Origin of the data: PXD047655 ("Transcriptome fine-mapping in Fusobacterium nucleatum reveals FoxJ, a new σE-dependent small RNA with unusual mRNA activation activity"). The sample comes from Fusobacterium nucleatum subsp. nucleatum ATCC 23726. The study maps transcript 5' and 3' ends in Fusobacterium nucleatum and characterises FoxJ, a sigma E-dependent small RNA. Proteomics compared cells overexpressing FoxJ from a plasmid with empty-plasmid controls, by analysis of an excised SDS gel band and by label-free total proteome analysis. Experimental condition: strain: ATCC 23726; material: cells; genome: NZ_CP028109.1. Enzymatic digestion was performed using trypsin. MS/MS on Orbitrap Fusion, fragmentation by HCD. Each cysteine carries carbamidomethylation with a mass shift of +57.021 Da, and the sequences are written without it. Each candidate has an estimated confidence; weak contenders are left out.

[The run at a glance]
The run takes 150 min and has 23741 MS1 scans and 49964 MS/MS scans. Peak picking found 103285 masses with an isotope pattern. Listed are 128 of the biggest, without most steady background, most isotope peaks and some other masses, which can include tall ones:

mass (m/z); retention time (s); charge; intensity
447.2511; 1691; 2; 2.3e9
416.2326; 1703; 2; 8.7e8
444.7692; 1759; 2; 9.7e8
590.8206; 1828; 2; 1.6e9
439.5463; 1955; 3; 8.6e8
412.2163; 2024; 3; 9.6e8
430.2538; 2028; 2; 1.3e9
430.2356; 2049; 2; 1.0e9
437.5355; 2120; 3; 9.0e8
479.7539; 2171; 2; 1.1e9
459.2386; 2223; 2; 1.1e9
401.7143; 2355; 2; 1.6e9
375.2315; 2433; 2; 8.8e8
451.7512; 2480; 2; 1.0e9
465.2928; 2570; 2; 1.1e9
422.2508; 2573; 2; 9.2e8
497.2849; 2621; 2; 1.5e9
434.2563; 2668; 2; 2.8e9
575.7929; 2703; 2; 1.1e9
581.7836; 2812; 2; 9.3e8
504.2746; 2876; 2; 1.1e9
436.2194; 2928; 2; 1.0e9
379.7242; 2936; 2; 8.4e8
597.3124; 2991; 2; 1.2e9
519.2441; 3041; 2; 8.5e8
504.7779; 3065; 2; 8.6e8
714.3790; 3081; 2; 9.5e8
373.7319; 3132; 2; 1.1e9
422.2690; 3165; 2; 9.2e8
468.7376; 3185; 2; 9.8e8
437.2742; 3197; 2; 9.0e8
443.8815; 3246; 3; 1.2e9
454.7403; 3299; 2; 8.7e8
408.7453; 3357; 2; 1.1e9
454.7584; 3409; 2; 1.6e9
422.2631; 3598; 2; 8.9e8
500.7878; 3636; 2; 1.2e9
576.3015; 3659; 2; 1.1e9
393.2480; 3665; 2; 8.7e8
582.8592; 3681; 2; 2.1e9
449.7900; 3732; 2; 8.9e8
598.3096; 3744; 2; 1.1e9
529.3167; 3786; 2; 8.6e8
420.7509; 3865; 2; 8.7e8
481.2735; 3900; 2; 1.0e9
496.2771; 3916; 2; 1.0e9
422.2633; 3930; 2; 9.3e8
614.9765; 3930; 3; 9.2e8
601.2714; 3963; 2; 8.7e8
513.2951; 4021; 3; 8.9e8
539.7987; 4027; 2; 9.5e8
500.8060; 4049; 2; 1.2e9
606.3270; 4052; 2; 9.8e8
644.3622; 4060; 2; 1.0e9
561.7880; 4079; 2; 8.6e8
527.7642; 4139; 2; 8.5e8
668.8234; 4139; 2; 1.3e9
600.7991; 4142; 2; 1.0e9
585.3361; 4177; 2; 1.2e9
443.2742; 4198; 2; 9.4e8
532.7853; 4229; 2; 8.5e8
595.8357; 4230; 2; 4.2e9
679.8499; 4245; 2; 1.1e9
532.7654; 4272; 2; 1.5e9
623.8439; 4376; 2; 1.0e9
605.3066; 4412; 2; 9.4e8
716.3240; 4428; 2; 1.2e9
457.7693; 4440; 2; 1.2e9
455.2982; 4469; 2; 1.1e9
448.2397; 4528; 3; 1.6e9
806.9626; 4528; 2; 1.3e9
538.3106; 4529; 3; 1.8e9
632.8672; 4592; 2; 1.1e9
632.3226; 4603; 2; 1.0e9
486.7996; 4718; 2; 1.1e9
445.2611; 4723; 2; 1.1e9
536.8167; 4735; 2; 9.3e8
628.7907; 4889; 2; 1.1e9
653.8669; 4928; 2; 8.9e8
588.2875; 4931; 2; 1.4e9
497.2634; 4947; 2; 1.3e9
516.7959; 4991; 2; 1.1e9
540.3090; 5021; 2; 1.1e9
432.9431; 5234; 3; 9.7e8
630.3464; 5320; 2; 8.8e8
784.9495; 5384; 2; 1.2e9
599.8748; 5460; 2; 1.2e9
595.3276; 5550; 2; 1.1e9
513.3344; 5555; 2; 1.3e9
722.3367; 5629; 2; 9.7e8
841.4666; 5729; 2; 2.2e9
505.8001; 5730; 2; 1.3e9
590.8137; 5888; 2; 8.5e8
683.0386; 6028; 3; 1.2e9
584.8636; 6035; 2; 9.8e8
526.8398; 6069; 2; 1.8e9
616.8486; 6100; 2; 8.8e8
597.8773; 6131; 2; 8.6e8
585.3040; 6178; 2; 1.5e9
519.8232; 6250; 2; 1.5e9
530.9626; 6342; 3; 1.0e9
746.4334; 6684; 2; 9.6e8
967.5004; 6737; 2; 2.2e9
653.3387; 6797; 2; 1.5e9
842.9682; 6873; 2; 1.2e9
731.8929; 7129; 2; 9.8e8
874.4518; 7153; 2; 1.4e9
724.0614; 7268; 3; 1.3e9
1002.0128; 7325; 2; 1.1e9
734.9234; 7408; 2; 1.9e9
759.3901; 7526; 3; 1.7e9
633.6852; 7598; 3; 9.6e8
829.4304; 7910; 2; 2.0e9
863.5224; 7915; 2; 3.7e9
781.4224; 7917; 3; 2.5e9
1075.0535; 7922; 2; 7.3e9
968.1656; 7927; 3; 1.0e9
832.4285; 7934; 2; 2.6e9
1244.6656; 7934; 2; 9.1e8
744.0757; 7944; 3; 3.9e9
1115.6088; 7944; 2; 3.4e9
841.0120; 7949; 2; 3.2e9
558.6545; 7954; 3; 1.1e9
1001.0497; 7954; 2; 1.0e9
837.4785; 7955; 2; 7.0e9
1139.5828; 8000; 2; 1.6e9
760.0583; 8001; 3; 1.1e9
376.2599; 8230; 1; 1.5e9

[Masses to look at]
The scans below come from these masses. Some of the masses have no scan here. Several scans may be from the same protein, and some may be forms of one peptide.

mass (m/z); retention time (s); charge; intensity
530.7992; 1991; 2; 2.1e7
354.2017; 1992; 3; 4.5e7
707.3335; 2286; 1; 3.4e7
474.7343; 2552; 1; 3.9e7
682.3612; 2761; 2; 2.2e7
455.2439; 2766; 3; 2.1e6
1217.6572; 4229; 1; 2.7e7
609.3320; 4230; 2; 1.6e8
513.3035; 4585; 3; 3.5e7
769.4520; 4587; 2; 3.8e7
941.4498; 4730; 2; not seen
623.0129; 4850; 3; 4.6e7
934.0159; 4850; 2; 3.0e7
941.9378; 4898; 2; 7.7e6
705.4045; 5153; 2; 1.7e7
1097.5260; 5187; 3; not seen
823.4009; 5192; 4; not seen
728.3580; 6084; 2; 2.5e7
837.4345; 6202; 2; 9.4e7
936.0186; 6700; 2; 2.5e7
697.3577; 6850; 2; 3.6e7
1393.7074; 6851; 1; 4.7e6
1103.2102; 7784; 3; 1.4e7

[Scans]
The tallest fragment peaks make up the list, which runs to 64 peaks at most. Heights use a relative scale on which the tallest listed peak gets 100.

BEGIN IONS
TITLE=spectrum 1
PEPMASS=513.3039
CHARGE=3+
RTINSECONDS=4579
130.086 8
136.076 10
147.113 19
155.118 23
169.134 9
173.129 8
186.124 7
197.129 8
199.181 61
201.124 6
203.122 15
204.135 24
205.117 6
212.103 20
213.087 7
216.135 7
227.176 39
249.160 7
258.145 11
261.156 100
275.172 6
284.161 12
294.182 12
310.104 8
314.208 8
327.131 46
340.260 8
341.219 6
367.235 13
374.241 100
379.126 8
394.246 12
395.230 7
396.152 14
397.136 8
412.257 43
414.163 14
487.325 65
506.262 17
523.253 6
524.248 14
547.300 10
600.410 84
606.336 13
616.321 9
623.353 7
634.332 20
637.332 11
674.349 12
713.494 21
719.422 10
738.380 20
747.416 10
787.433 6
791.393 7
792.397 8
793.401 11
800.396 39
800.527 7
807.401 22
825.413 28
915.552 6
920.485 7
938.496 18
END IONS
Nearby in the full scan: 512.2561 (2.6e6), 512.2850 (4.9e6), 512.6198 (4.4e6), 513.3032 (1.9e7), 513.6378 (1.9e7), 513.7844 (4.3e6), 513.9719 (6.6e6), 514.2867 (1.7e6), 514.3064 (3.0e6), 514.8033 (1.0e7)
Identified fragments: y1-NH3 at 130.086; y1 at 147.113; int. PV-CO at 169.134; int. SI-CO at 173.129; y2-H2O at 186.124; int. PV at 197.129; int. II-CO at 199.181; int. SI at 201.124; y2 at 204.135; int. PN at 212.103; b2 at 216.135; int. II at 227.176; y3 at 261.156; int. SPV at 284.161; int. PVP at 294.182; int. SII at 314.208; int. PND at 327.131; int. III at 340.260; int. IIGG at 341.219; y4 at 374.241; b4-H2O at 394.246; b4-NH3 at 395.230; b4 at 412.257; int. PNDS at 414.163; y5 at 487.325; int. PVPND at 523.253; y6 at 600.410; b6 at 623.353; y7 at 713.494; b7 at 738.380; y8 at 800.527; b8-H2O at 807.401; b8 at 825.413; y9 at 915.552; b9-H2O at 920.485; b9 at 938.496
Likeliest peptide: KSPVPNDSIIIIGGK, 0.99

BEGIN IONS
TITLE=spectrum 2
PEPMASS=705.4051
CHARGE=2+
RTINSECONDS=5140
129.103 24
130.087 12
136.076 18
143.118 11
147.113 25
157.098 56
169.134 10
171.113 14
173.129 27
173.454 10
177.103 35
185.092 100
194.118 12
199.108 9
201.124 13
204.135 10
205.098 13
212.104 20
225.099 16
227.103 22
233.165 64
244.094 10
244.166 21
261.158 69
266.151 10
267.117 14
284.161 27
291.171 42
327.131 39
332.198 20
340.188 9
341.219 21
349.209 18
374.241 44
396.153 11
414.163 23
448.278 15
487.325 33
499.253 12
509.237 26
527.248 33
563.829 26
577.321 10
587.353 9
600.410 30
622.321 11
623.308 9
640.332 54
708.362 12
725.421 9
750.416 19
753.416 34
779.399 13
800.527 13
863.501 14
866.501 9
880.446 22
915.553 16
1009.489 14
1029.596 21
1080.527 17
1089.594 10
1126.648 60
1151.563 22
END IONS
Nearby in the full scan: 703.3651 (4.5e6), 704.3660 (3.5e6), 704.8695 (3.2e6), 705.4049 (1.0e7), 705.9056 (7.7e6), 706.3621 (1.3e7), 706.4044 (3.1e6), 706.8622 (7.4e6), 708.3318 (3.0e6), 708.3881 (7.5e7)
Relative to scan 1, this peptide measures about 128.09 Da lighter. Shared peaks include scan 1's y1, y2, y3, y4, y5, y6, y8 and y9. Moved by the same mass: scan 1's b4 to 284.161 (b3 here).
Identified fragments: y1-H2O at 129.103; y1-NH3 at 130.087; y1 at 147.113; a2 at 157.098; b2 at 185.092; y2 at 204.135; y3 at 261.158; b3-H2O at 266.151; b3 at 284.161; int. PND at 327.131; int. IIGG at 341.219; y4 at 374.241; int. PNDS at 414.163; y5 at 487.325; int. PNDSI at 527.248; y11 2+ at 563.829; y6 at 600.410; int. PNDSII at 640.332; y8 at 800.527; y9 at 915.553; y10 at 1029.596; y11 at 1126.648
Likeliest peptide: SPVPNDSIIIIGGK, 0.99
Likely also present: LFAAETAMEVTTK (2+, m/z 706.36): b3 at 332.198; y3 at 349.209; y4 at 448.278; y5 at 577.321; y6 at 708.362; y7 at 779.399; y8 at 880.446; y9 at 1009.489; y10 at 1080.527; y11 at 1151.563

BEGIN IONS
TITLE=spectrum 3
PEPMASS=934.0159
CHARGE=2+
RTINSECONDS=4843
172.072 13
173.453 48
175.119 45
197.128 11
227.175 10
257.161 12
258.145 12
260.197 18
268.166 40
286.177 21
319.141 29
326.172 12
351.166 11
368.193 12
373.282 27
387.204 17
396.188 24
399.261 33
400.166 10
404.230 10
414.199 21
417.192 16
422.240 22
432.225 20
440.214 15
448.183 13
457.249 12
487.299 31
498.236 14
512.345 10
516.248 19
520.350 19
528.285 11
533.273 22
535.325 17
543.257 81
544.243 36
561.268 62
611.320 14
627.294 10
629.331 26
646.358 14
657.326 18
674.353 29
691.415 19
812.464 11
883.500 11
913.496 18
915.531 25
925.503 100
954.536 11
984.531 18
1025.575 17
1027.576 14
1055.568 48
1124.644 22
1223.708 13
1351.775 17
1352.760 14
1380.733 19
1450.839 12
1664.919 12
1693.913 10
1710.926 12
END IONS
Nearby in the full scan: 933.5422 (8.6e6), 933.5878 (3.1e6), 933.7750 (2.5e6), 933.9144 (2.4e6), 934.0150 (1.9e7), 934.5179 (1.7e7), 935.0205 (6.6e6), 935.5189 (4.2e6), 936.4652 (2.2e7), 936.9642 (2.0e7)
Identified fragments: y1 at 175.119; y2-NH3 at 257.161; int. APV at 268.166; int. PVE at 326.172; b3-NH3 at 400.166; b3 at 417.192; int. PVEN at 440.214; b9 2+ at 457.249; y4 at 487.299; b11 2+ at 528.285; b6-NH3 at 627.294; y7 at 812.464; y8 at 883.500; b9 at 913.496; parent-NH3 2+ at 925.503; y9 at 954.536; b10 at 984.531; y10 at 1025.575; a11 at 1027.576; b11 at 1055.568; y11 at 1124.644; y12 at 1223.708; y14 at 1351.775; b14 at 1380.733; y15 at 1450.839; y17 at 1710.926
Likeliest peptide: RMEVGAVVAAAPVENVVR, 0.99

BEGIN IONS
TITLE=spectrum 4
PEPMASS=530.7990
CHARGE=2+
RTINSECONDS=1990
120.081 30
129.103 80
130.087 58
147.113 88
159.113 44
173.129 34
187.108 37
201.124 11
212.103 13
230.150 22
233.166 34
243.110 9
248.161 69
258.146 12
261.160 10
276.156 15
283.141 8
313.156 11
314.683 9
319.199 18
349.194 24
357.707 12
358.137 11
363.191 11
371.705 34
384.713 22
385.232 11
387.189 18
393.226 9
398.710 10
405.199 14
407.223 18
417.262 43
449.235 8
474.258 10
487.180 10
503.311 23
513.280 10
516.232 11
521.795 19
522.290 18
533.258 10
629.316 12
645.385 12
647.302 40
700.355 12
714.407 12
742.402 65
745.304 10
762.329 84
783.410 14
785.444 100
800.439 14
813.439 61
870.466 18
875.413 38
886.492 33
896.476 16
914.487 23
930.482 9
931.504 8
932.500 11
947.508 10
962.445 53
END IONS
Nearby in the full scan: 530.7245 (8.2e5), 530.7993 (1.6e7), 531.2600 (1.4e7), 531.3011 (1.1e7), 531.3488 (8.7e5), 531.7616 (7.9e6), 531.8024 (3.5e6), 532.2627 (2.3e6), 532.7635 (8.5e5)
Identified fragments: imm. F at 120.081; y1-H2O at 129.103; y1-NH3 at 130.087; y1 at 147.113; int. NP at 212.103; y2-H2O at 230.150; a2 at 233.166; y2 at 248.161; b2 at 261.160; int. PNA at 283.141; b5 2+ at 314.683; y3 at 319.199; b6-NH3 2+ at 363.191; b6 2+ at 371.705; b7-NH3 2+ at 398.710; b7 2+ at 407.223; b3 at 417.262; b8-NH3 2+ at 449.235; y8 2+ at 474.258; parent-H2O 2+ at 521.795; parent-NH3 2+ at 522.290; a6 at 714.407; b6 at 742.402; y7-NH3 at 783.410; a7 at 785.444; y7 at 800.439; b7 at 813.439; a8 at 886.492; b8-H2O at 896.476; b8 at 914.487; y8-NH3 at 930.482; y8 at 947.508
Likeliest peptide: LFRNPNATK, 0.99
Likely also present: VSIDNQEEK (2+, m/z 531.26): b2 at 187.108; y2 at 276.156; y3 at 405.199; y4 at 533.258; y5 at 647.302; y6 at 762.329; y7 at 875.413; y8 at 962.445

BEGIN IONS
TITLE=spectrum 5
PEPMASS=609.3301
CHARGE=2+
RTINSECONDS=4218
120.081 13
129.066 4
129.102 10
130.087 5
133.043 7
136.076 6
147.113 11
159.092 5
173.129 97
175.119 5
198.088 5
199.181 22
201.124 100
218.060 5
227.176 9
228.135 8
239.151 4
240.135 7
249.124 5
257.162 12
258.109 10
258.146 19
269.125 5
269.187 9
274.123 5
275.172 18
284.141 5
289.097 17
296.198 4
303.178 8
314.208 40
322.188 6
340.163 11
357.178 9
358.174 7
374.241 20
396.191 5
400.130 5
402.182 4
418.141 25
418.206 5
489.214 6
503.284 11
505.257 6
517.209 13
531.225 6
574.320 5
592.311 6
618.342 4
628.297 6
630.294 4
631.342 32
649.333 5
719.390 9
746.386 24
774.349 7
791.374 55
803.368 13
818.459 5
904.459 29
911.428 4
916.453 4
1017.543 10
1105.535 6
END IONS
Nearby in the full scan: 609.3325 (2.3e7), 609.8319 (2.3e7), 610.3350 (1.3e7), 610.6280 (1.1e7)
Identified fragments: int. GA at 129.066; y1-H2O at 129.102; y1-NH3 at 130.087; imm. C(cam) at 133.043; y1 at 147.113; a2 at 173.129; int. LL-CO at 199.181; b2 at 201.124; int. CG at 218.060; int. LL at 227.176; int. VQ at 228.135; y2-H2O at 257.162; int. GAE at 258.109; y2-NH3 at 258.146; int. LC at 274.123; y2 at 275.172; int. CGA at 289.097; b3-H2O at 296.198; b3 at 314.208; int. EVQ at 357.178; y3 at 374.241; y7 2+ at 396.191; int. LCGA at 402.182; int. CGAE at 418.141; y4 at 503.284; y5 at 574.320; y6 at 631.342; y7-NH3 at 774.349; y7 at 791.374; y8 at 904.459; y9 at 1017.543
Likeliest peptide: SLLLCGAEVQK, 0.99
Likely also present: GGTAAIPGPFGSGK (2+, m/z 608.82): b5 at 358.174; y6 at 592.311; y7 at 649.333; y8 at 746.386

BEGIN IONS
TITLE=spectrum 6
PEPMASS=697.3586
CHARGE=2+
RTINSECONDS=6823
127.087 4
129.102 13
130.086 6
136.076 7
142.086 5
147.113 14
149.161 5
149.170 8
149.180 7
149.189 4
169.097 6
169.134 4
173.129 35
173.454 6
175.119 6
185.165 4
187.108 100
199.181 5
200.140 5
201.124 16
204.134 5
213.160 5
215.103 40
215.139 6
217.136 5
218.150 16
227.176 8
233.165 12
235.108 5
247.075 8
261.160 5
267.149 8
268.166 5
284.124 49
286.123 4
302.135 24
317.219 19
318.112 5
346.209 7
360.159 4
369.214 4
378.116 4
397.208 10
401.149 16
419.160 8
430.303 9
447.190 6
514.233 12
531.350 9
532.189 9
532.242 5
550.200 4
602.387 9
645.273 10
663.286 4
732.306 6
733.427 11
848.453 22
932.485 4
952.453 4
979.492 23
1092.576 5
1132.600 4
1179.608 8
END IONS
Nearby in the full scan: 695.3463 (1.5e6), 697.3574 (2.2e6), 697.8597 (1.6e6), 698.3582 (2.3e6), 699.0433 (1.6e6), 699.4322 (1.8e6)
Identified fragments: y1-H2O at 129.102; y1-NH3 at 130.086; y1 at 147.113; int. IV-CO at 185.165; a2 at 187.108; y2-H2O at 200.140; y2-NH3 at 201.124; int. IV at 213.160; b2 at 215.103; int. TI at 215.139; y2 at 218.150; int. MD at 247.075; b3-H2O at 284.124; b3 at 302.135; y3 at 317.219; int. DMA at 318.112; int. LMD at 360.159; int. MDM at 378.116; b4-H2O at 397.208; int. DMAT at 419.160; y4 at 430.303; int. SLMD at 447.190; y5 at 531.350; y6 at 602.387; y7 at 733.427; y8 at 848.453; y9 at 979.492; y10 at 1092.576; y11 at 1179.608
Likeliest peptide: DVSLMDMATIVAK, 0.99

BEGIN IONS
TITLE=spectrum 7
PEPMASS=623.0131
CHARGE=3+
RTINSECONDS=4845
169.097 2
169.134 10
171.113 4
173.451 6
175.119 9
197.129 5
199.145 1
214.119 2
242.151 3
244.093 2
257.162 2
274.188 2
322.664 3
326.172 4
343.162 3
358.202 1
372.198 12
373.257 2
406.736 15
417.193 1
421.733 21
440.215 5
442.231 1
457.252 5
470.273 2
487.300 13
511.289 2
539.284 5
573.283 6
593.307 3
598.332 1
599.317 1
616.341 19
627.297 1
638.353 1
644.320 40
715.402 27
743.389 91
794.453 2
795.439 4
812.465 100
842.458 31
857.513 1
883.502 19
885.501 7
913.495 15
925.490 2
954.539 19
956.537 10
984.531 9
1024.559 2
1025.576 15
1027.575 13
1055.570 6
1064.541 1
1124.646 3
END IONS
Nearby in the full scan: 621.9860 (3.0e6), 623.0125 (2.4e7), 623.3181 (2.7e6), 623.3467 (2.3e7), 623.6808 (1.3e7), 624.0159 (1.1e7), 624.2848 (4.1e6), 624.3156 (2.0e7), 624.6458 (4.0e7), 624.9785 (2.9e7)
Same neutral mass as scan 3, at another charge and at about the same time. Shared peaks include scan 3's b11, y1, y4, y7, y8, y9, y10 and y11.
Identified fragments: int. AP at 169.097; int. PV-CO at 169.134; int. AV at 171.113; y1 at 175.119; int. PV at 197.129; int. VV at 199.145; int. NV at 214.119; int. VAA at 242.151; int. EN at 244.093; y2-NH3 at 257.162; y2 at 274.188; b6 2+ at 322.664; int. PVE at 326.172; int. VEN at 343.162; b7 2+ at 372.198; y3 at 373.257; y7 2+ at 406.736; b3 at 417.193; b8 2+ at 421.733; int. PVEN at 440.215; int. VENV at 442.231; b9 2+ at 457.252; y4-NH3 at 470.273; y4 at 487.300; int. PVENV at 539.284; b5 at 573.283; y5-H2O at 598.332; y5-NH3 at 599.317; y5 at 616.341; b6-NH3 at 627.297; int. PVENVV at 638.353; b6 at 644.320; b7 at 743.389; y7-H2O at 794.453; y7-NH3 at 795.439; y7 at 812.465; b8 at 842.458; y8 at 883.502; a9 at 885.501; b9 at 913.495; y9 at 954.539; a10 at 956.537; b10 at 984.531; y10 at 1025.576; a11 at 1027.575; b11 at 1055.570; y11 at 1124.646
Likeliest peptide: RMEVGAVVAAAPVENVVR, 0.99

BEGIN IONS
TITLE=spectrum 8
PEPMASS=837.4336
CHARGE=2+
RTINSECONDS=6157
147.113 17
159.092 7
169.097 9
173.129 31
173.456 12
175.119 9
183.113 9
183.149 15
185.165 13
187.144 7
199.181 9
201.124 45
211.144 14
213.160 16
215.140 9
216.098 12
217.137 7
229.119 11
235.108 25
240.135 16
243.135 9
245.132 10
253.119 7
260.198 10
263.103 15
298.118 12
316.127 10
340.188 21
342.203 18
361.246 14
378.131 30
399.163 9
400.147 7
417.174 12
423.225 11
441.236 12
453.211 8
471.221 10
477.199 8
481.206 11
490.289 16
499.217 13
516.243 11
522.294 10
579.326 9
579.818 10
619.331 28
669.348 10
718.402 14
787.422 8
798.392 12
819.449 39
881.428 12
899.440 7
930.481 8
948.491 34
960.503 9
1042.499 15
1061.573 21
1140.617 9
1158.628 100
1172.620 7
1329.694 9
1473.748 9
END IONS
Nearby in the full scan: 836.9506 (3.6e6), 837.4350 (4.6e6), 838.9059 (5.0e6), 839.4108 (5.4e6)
Identified fragments: y1 at 147.113; a2 at 173.129; b2-H2O at 183.113; int. PL-CO at 183.149; int. TL-CO at 187.144; b2 at 201.124; int. PL at 211.144; int. TL at 215.140; int. VE at 229.119; b3-H2O at 240.135; int. LE at 243.135; y2 at 260.198; int. GSGN at 316.127; int. PLE at 340.188; y3 at 361.246; int. PLET at 441.236; y4 at 490.289; b6-NH3 at 499.217; b6 at 516.243; y10 2+ at 579.818; y5 at 619.331; int. PLETVE at 669.348; y6 at 718.402; y7 at 819.449; y8-H2O at 930.481; y8 at 948.491; y9 at 1061.573; y10-H2O at 1140.617; y10 at 1158.628; y12 at 1329.694; y14 at 1473.748
Likeliest peptide: VTGSGNPLETVEETLK, 0.99

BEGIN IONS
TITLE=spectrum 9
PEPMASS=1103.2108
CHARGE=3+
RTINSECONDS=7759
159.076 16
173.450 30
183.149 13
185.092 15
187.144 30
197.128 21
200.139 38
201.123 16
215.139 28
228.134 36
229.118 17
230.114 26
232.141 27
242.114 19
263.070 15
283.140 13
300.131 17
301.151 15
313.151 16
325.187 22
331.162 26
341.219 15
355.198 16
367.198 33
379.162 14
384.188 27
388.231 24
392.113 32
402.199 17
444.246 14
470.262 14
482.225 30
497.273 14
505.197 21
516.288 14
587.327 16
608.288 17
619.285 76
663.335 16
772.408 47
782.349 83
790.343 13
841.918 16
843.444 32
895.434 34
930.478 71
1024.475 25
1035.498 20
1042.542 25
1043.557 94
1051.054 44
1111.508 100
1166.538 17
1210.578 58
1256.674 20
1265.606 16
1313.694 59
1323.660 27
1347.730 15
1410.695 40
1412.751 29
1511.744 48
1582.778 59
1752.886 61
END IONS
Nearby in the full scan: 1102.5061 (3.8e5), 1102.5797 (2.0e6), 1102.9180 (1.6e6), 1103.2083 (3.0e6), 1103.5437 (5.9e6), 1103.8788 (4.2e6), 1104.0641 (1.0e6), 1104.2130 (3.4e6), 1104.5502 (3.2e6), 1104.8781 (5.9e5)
Identified fragments: int. TG at 159.076; a2 at 187.144; b2-H2O at 197.128; int. SL at 201.123; b2 at 215.139; int. TGA at 230.114; int. GNQ at 300.131; int. TGAA at 301.151; int. TTGA at 331.162; b4-H2O at 355.198; y3 at 367.198; int. ASGY at 379.162; b5 at 444.246; y4 at 482.225; b6-H2O at 497.273; y5 at 619.285; y6 at 782.349; y7 at 895.434; y8 at 1024.475; y9 at 1111.508; y10 at 1210.578; y11 at 1323.660; y12 at 1410.695; y13 at 1511.744; y14 at 1582.778; y16 at 1752.886
Likeliest peptide: ITTGAASGYASYGNQIGIATSLVSEIYHDGYK, 0.90
Likely also present: NILEETKVDPANIDEVIVGNVLSAGQAQGVGR (3+, m/z 1102.58): b2 at 228.134; y2 at 232.141; b3 at 341.219; y4 at 388.231; b4 at 470.262; y5 at 516.288; y6 at 587.327; y8 at 772.408; y9 at 843.444; y10 at 930.478; b9 at 1042.542; y11 at 1043.557; y13 at 1256.674; y14 at 1313.694

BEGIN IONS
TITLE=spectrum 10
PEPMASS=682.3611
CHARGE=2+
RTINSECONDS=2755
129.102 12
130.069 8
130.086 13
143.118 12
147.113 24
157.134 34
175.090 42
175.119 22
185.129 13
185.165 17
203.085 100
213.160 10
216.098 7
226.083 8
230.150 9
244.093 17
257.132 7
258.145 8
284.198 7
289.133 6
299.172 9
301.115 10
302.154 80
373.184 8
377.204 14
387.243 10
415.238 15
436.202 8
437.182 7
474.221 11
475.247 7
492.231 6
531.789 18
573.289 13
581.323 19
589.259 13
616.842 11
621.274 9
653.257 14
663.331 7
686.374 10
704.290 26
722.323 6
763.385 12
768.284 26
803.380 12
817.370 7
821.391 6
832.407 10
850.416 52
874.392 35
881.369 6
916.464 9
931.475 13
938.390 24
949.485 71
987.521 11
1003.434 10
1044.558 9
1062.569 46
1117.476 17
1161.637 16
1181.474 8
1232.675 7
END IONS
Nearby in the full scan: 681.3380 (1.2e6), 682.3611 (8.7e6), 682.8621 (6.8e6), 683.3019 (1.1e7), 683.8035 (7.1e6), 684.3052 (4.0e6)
Identified fragments: y1-H2O at 129.102; y1-NH3 at 130.086; y1 at 147.113; a2 at 175.090; int. VI-CO at 185.165; b2 at 203.085; int. VI at 213.160; int. SK(+14.02) at 230.150; y2-H2O at 258.145; int. AVI at 284.198; b3 at 302.154; y3 at 377.204; a4 at 387.243; b4 at 415.238; y4-H2O at 474.221; y8 2+ at 475.247; y4 at 492.231; y9 2+ at 531.789; y10 2+ at 581.323; y11 2+ at 616.842; y5 at 621.274; y6 at 763.385; y7-H2O at 832.407; y7 at 850.416; y8-H2O at 931.475; y8 at 949.485; b9 at 987.521; y9-H2O at 1044.558; y9 at 1062.569; y10 at 1161.637; y11 at 1232.675
Likeliest peptide: MAVIVSK(+14.02)EDTEK, 0.90

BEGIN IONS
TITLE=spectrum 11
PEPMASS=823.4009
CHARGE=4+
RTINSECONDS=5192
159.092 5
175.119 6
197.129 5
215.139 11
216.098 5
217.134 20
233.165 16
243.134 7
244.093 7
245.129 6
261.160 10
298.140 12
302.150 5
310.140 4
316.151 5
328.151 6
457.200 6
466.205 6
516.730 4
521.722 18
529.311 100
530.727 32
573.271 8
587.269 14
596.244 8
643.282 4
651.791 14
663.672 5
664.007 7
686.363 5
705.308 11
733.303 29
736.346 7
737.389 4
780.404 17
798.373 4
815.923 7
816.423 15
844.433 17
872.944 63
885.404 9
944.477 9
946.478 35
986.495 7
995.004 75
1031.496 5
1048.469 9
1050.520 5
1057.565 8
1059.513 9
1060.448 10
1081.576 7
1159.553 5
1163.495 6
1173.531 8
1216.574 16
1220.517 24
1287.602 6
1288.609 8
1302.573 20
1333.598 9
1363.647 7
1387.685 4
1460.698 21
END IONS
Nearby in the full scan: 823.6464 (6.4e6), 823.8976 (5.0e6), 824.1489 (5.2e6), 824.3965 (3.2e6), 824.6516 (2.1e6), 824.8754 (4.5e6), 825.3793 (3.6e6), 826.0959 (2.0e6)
Identified fragments: y1 at 175.119; int. EI-CO at 215.139; a2 at 216.098; int. PF-CO at 217.134; int. EI at 243.134; b2 at 244.093; int. PF at 245.129; y3-NH3 at 302.150; int. PTE-H2O at 310.140; int. PTE at 328.151; b8-H2O 2+ at 457.200; b8 2+ at 466.205; b9-H2O 2+ at 521.722; y5 at 529.311; b9 2+ at 530.727; b10 2+ at 587.269; b5 at 596.244; b11-NH3 2+ at 643.282; b11 2+ at 651.791; y20 3+ at 663.672; y20 3+ 13C at 664.007; y13 2+ at 686.363; a6 at 705.308; b6 at 733.303; y15 2+ at 780.404; y16 2+ at 815.923; y17 2+ at 844.433; y18 2+ at 872.944; y19 2+ at 946.478; y20-NH3 2+ at 986.495; y20 2+ at 995.004; y21-H2O 2+ at 1050.520; b9 at 1060.448; y11-NH3 at 1081.576; b10 at 1173.531; b11 at 1302.573
Likeliest peptide: NETHNHPTEIEPFGGASTCLGGAIRDPLSGR, 0.90

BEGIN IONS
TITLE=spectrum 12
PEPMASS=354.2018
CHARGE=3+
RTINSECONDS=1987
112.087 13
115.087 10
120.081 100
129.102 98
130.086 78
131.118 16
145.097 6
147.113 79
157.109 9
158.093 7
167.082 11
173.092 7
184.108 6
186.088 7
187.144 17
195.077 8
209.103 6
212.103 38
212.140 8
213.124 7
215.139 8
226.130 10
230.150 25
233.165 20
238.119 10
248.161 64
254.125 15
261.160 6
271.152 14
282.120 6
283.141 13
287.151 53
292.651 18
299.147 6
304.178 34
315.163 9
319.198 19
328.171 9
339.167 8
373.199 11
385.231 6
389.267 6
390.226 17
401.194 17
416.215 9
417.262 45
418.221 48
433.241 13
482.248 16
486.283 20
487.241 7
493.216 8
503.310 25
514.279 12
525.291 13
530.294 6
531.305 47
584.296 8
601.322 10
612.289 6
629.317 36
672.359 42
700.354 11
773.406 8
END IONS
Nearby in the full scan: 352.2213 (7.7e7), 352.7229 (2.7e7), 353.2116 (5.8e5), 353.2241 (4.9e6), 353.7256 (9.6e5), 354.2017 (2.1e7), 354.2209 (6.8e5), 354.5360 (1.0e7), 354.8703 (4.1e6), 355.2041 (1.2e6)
Same neutral mass as scan 4, in a different charge state and at about the same time. Shared peaks include scan 4's b2, b3, y1, y2 and y3.
Identified fragments: imm. R-NH3 at 112.087; imm. F at 120.081; y1-H2O at 129.102; y1-NH3 at 130.086; int. AT-CO at 145.097; y1 at 147.113; int. NA-CO at 158.093; int. AT at 173.092; int. NP-CO at 184.108; int. NA at 186.088; int. NP at 212.103; y2-H2O at 230.150; a2 at 233.165; y2 at 248.161; b2 at 261.160; int. RN at 271.152; int. PNA at 283.141; int. FR at 304.178; y3 at 319.198; a3 at 389.267; y4-NH3 at 416.215; b3 at 417.262; int. FRN at 418.221; y4 at 433.241; int. RNPN at 482.248; a4 at 503.310; b4-NH3 at 514.279; y5 at 530.294; b4 at 531.305
Likeliest peptide: LFRNPNATK, 0.99

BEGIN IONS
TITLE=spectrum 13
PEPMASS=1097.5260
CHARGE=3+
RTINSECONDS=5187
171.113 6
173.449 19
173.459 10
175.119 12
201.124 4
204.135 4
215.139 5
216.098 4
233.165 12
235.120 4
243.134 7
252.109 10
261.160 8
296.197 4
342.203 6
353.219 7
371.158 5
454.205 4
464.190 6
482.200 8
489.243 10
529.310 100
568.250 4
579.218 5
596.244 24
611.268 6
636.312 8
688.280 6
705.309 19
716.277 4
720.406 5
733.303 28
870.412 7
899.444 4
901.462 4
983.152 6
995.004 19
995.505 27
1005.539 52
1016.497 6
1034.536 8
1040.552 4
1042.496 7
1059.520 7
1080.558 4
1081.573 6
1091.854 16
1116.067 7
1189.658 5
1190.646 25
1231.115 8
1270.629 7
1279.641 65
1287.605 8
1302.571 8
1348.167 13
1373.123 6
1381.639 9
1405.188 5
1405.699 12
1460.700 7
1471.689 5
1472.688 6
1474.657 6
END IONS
The same neutral mass as scan 11, in a different charge state and at about the same time. Shared peaks include that scan's b5, b6, b11, y1, y5 and y20 2+.
Identified fragments: int. LG at 171.113; y1 at 175.119; int. LS at 201.124; int. EI-CO at 215.139; a2 at 216.098; int. HP at 235.120; int. EI at 243.134; int. HN at 252.109; a4 at 454.205; b4-H2O at 464.190; b4 at 482.200; y5 at 529.310; a5 at 568.250; b5-NH3 at 579.218; b5 at 596.244; a6 at 705.309; b6-NH3 at 716.277; b6 at 733.303; y20 2+ at 995.004; y20 2+ 13C at 995.505; y29 3+ at 1016.497; y21 2+ at 1059.520; y11-NH3 at 1081.573; parent-NH3 3+ at 1091.854; y22 2+ at 1116.067; y24 2+ at 1231.115; y25-H2O 2+ at 1270.629; y25 2+ at 1279.641; b11 at 1302.571; y26 2+ at 1348.167; b26-NH3 2+ at 1373.123; b26 2+ at 1381.639; y27 2+ at 1405.188; y27 2+ 13C at 1405.699
Likeliest peptide: NETHNHPTEIEPFGGASTCLGGAIRDPLSGR, 0.90

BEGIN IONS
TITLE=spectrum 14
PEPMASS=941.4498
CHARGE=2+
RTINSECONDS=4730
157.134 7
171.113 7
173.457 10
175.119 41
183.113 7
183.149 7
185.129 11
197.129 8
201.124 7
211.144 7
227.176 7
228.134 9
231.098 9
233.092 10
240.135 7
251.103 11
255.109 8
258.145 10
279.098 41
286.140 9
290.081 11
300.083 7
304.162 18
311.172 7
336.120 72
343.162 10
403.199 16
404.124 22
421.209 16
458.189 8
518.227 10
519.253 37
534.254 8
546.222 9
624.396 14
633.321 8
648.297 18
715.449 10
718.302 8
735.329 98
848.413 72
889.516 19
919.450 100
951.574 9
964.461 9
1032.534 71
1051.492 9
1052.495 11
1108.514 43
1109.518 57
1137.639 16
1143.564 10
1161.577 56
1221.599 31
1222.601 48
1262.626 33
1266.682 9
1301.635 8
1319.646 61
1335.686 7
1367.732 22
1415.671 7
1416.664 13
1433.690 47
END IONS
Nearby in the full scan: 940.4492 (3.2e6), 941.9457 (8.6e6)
Identified fragments: int. LA-CO at 157.134; int. GL at 171.113; y1 at 175.119; int. IS-H2O at 183.113; int. LA at 185.129; int. IS at 201.124; int. TE at 231.098; a2 at 251.103; b2 at 279.098; int. DGL at 286.140; y2 at 304.162; b3 at 336.120; y4 at 519.253; b5-NH3 at 546.222; y5 at 648.297; y6-NH3 at 718.302; y6 at 735.329; y7 at 848.413; y8 at 919.450; y9 at 1032.534; y10-H2O at 1143.564; y10 at 1161.577; y11 at 1262.626; y12-H2O at 1301.635; y12 at 1319.646; y13-H2O at 1415.671; y13-NH3 at 1416.664; y13 at 1433.690
Likeliest peptide: YDGLNGTELAISESQER, 0.99
Likely also present: AGVDDSILGSTTEVTEER (2+, m/z 939.95): b3 at 228.134; b4 at 343.162; b5 at 458.189; y4 at 534.254; y5 at 633.321; y8 at 964.461; y9 at 1051.492; y10 at 1108.514; y11 at 1221.599

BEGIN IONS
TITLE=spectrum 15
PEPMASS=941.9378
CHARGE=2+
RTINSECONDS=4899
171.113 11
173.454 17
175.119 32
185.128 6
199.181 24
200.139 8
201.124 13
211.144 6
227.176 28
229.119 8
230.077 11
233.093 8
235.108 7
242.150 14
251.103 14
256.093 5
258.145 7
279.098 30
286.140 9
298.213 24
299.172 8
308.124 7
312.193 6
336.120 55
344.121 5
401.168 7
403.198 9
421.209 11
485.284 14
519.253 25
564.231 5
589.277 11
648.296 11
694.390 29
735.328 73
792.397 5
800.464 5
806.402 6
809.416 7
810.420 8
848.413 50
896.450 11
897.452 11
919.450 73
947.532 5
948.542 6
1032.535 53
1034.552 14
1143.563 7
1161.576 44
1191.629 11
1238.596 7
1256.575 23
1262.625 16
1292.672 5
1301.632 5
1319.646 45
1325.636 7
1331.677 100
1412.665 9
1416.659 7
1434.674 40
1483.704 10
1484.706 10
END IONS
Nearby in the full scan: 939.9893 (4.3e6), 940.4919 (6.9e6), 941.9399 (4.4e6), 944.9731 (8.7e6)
Compared with scan 14, the neutral mass is about 0.98 Da heavier. The peaks in common include that scan's y5, y6, y7, y8, y9, y10, y11 and y12. Moved by the same mass: scan 14's y13 to 1434.674.
Identified fragments: int. GL at 171.113; y1 at 175.119; int. LA at 185.128; int. IS at 201.124; int. LN(+0.98) at 229.119; a2 at 251.103; b2 at 279.098; int. DGL at 286.140; int. LAI at 298.213; a3 at 308.124; b3 at 336.120; int. DGLN(+0.98) at 401.168; y4 at 519.253; b5 at 564.231; y5 at 648.296; y6 at 735.328; y7 at 848.413; y8 at 919.450; y9 at 1032.535; y10-H2O at 1143.563; y10 at 1161.576; y11 at 1262.625; y12-H2O at 1301.632; y12 at 1319.646; y13-H2O at 1416.659; y13 at 1434.674
Likeliest peptide: YDGLN(+0.98)GTELAISESQER, 0.99

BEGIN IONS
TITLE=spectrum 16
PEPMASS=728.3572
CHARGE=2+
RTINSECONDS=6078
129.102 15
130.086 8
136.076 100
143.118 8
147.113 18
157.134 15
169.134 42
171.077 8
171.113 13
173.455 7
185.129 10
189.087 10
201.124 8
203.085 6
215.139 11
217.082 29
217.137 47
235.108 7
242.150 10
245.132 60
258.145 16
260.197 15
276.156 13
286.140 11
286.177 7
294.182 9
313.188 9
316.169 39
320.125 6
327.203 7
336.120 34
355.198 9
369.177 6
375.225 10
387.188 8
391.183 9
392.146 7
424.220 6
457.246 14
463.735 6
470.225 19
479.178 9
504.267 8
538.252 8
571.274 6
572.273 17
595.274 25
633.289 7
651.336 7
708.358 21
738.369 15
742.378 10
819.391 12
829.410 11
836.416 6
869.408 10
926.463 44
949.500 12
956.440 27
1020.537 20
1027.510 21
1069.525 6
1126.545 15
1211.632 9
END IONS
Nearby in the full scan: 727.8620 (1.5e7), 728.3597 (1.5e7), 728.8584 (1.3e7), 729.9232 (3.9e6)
Identified fragments: y1-H2O at 129.102; y1-NH3 at 130.086; y1 at 147.113; a2 at 189.087; b2 at 217.082; y2 at 260.197; b4-H2O at 369.177; y3 at 375.225; b4 at 387.188; y4 at 504.267; y5 at 651.336; y6 at 738.369; y7 at 869.408; y8 at 956.440; y9 at 1069.525; y10 at 1126.545
Likeliest peptide: TDLGLSMSFEDLK, 0.99
Likely also present: LMAITPSGIDYFK (2+, m/z 728.38): b2 at 245.132; y2 at 294.182; b3 at 316.169; y3 at 457.246; y4 at 572.273; y6 at 742.378; y7 at 829.410; y8 at 926.463; y9 at 1027.510; y11 at 1211.632

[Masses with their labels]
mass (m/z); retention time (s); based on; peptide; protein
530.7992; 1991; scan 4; LFRNPNATK; purL
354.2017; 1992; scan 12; LFRNPNATK; purL
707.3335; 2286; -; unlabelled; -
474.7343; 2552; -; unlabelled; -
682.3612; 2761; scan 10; MAVIVSK(+14.02)EDTEK; purL
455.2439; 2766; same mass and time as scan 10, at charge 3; MAVIVSK(+14.02)EDTEK; purL
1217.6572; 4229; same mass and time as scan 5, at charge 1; SLLLCGAEVQK; purL
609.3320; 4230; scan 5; SLLLCGAEVQK; purL
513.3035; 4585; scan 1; KSPVPNDSIIIIGGK; purL
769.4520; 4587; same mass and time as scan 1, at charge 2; KSPVPNDSIIIIGGK; purL
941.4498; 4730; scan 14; YDGLNGTELAISESQER; purL
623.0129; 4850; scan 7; RMEVGAVVAAAPVENVVR; purL
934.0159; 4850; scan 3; RMEVGAVVAAAPVENVVR; purL
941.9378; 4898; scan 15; YDGLN(+0.98)GTELAISESQER; purL
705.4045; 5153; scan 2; SPVPNDSIIIIGGK; purL
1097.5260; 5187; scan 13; NETHNHPTEIEPFGGASTCLGGAIRDPLSGR; purL
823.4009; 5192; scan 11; NETHNHPTEIEPFGGASTCLGGAIRDPLSGR; purL
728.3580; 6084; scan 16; TDLGLSMSFEDLK; purL
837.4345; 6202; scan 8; VTGSGNPLETVEETLK; purL
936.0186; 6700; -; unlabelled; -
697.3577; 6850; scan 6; DVSLMDMATIVAK; purL
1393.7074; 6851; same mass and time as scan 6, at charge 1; DVSLMDMATIVAK; purL
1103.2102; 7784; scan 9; ITTGAASGYASYGNQIGIATSLVSEIYHDGYK; purL

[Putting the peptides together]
- Scans 1, 2, 3, 4, 5, 6, 7, 8, 9, 10, 11, 12, 13, 14, 15 and 16: 12 peptides of Phosphoribosylformylglycinamidine synthase (purL, D5RA32). These scans cover residues 186-198, 269-281, 327-357, 366-381, 389-420, 423-455, 475-485, 497-505 and 540-568 of its 1249 residues.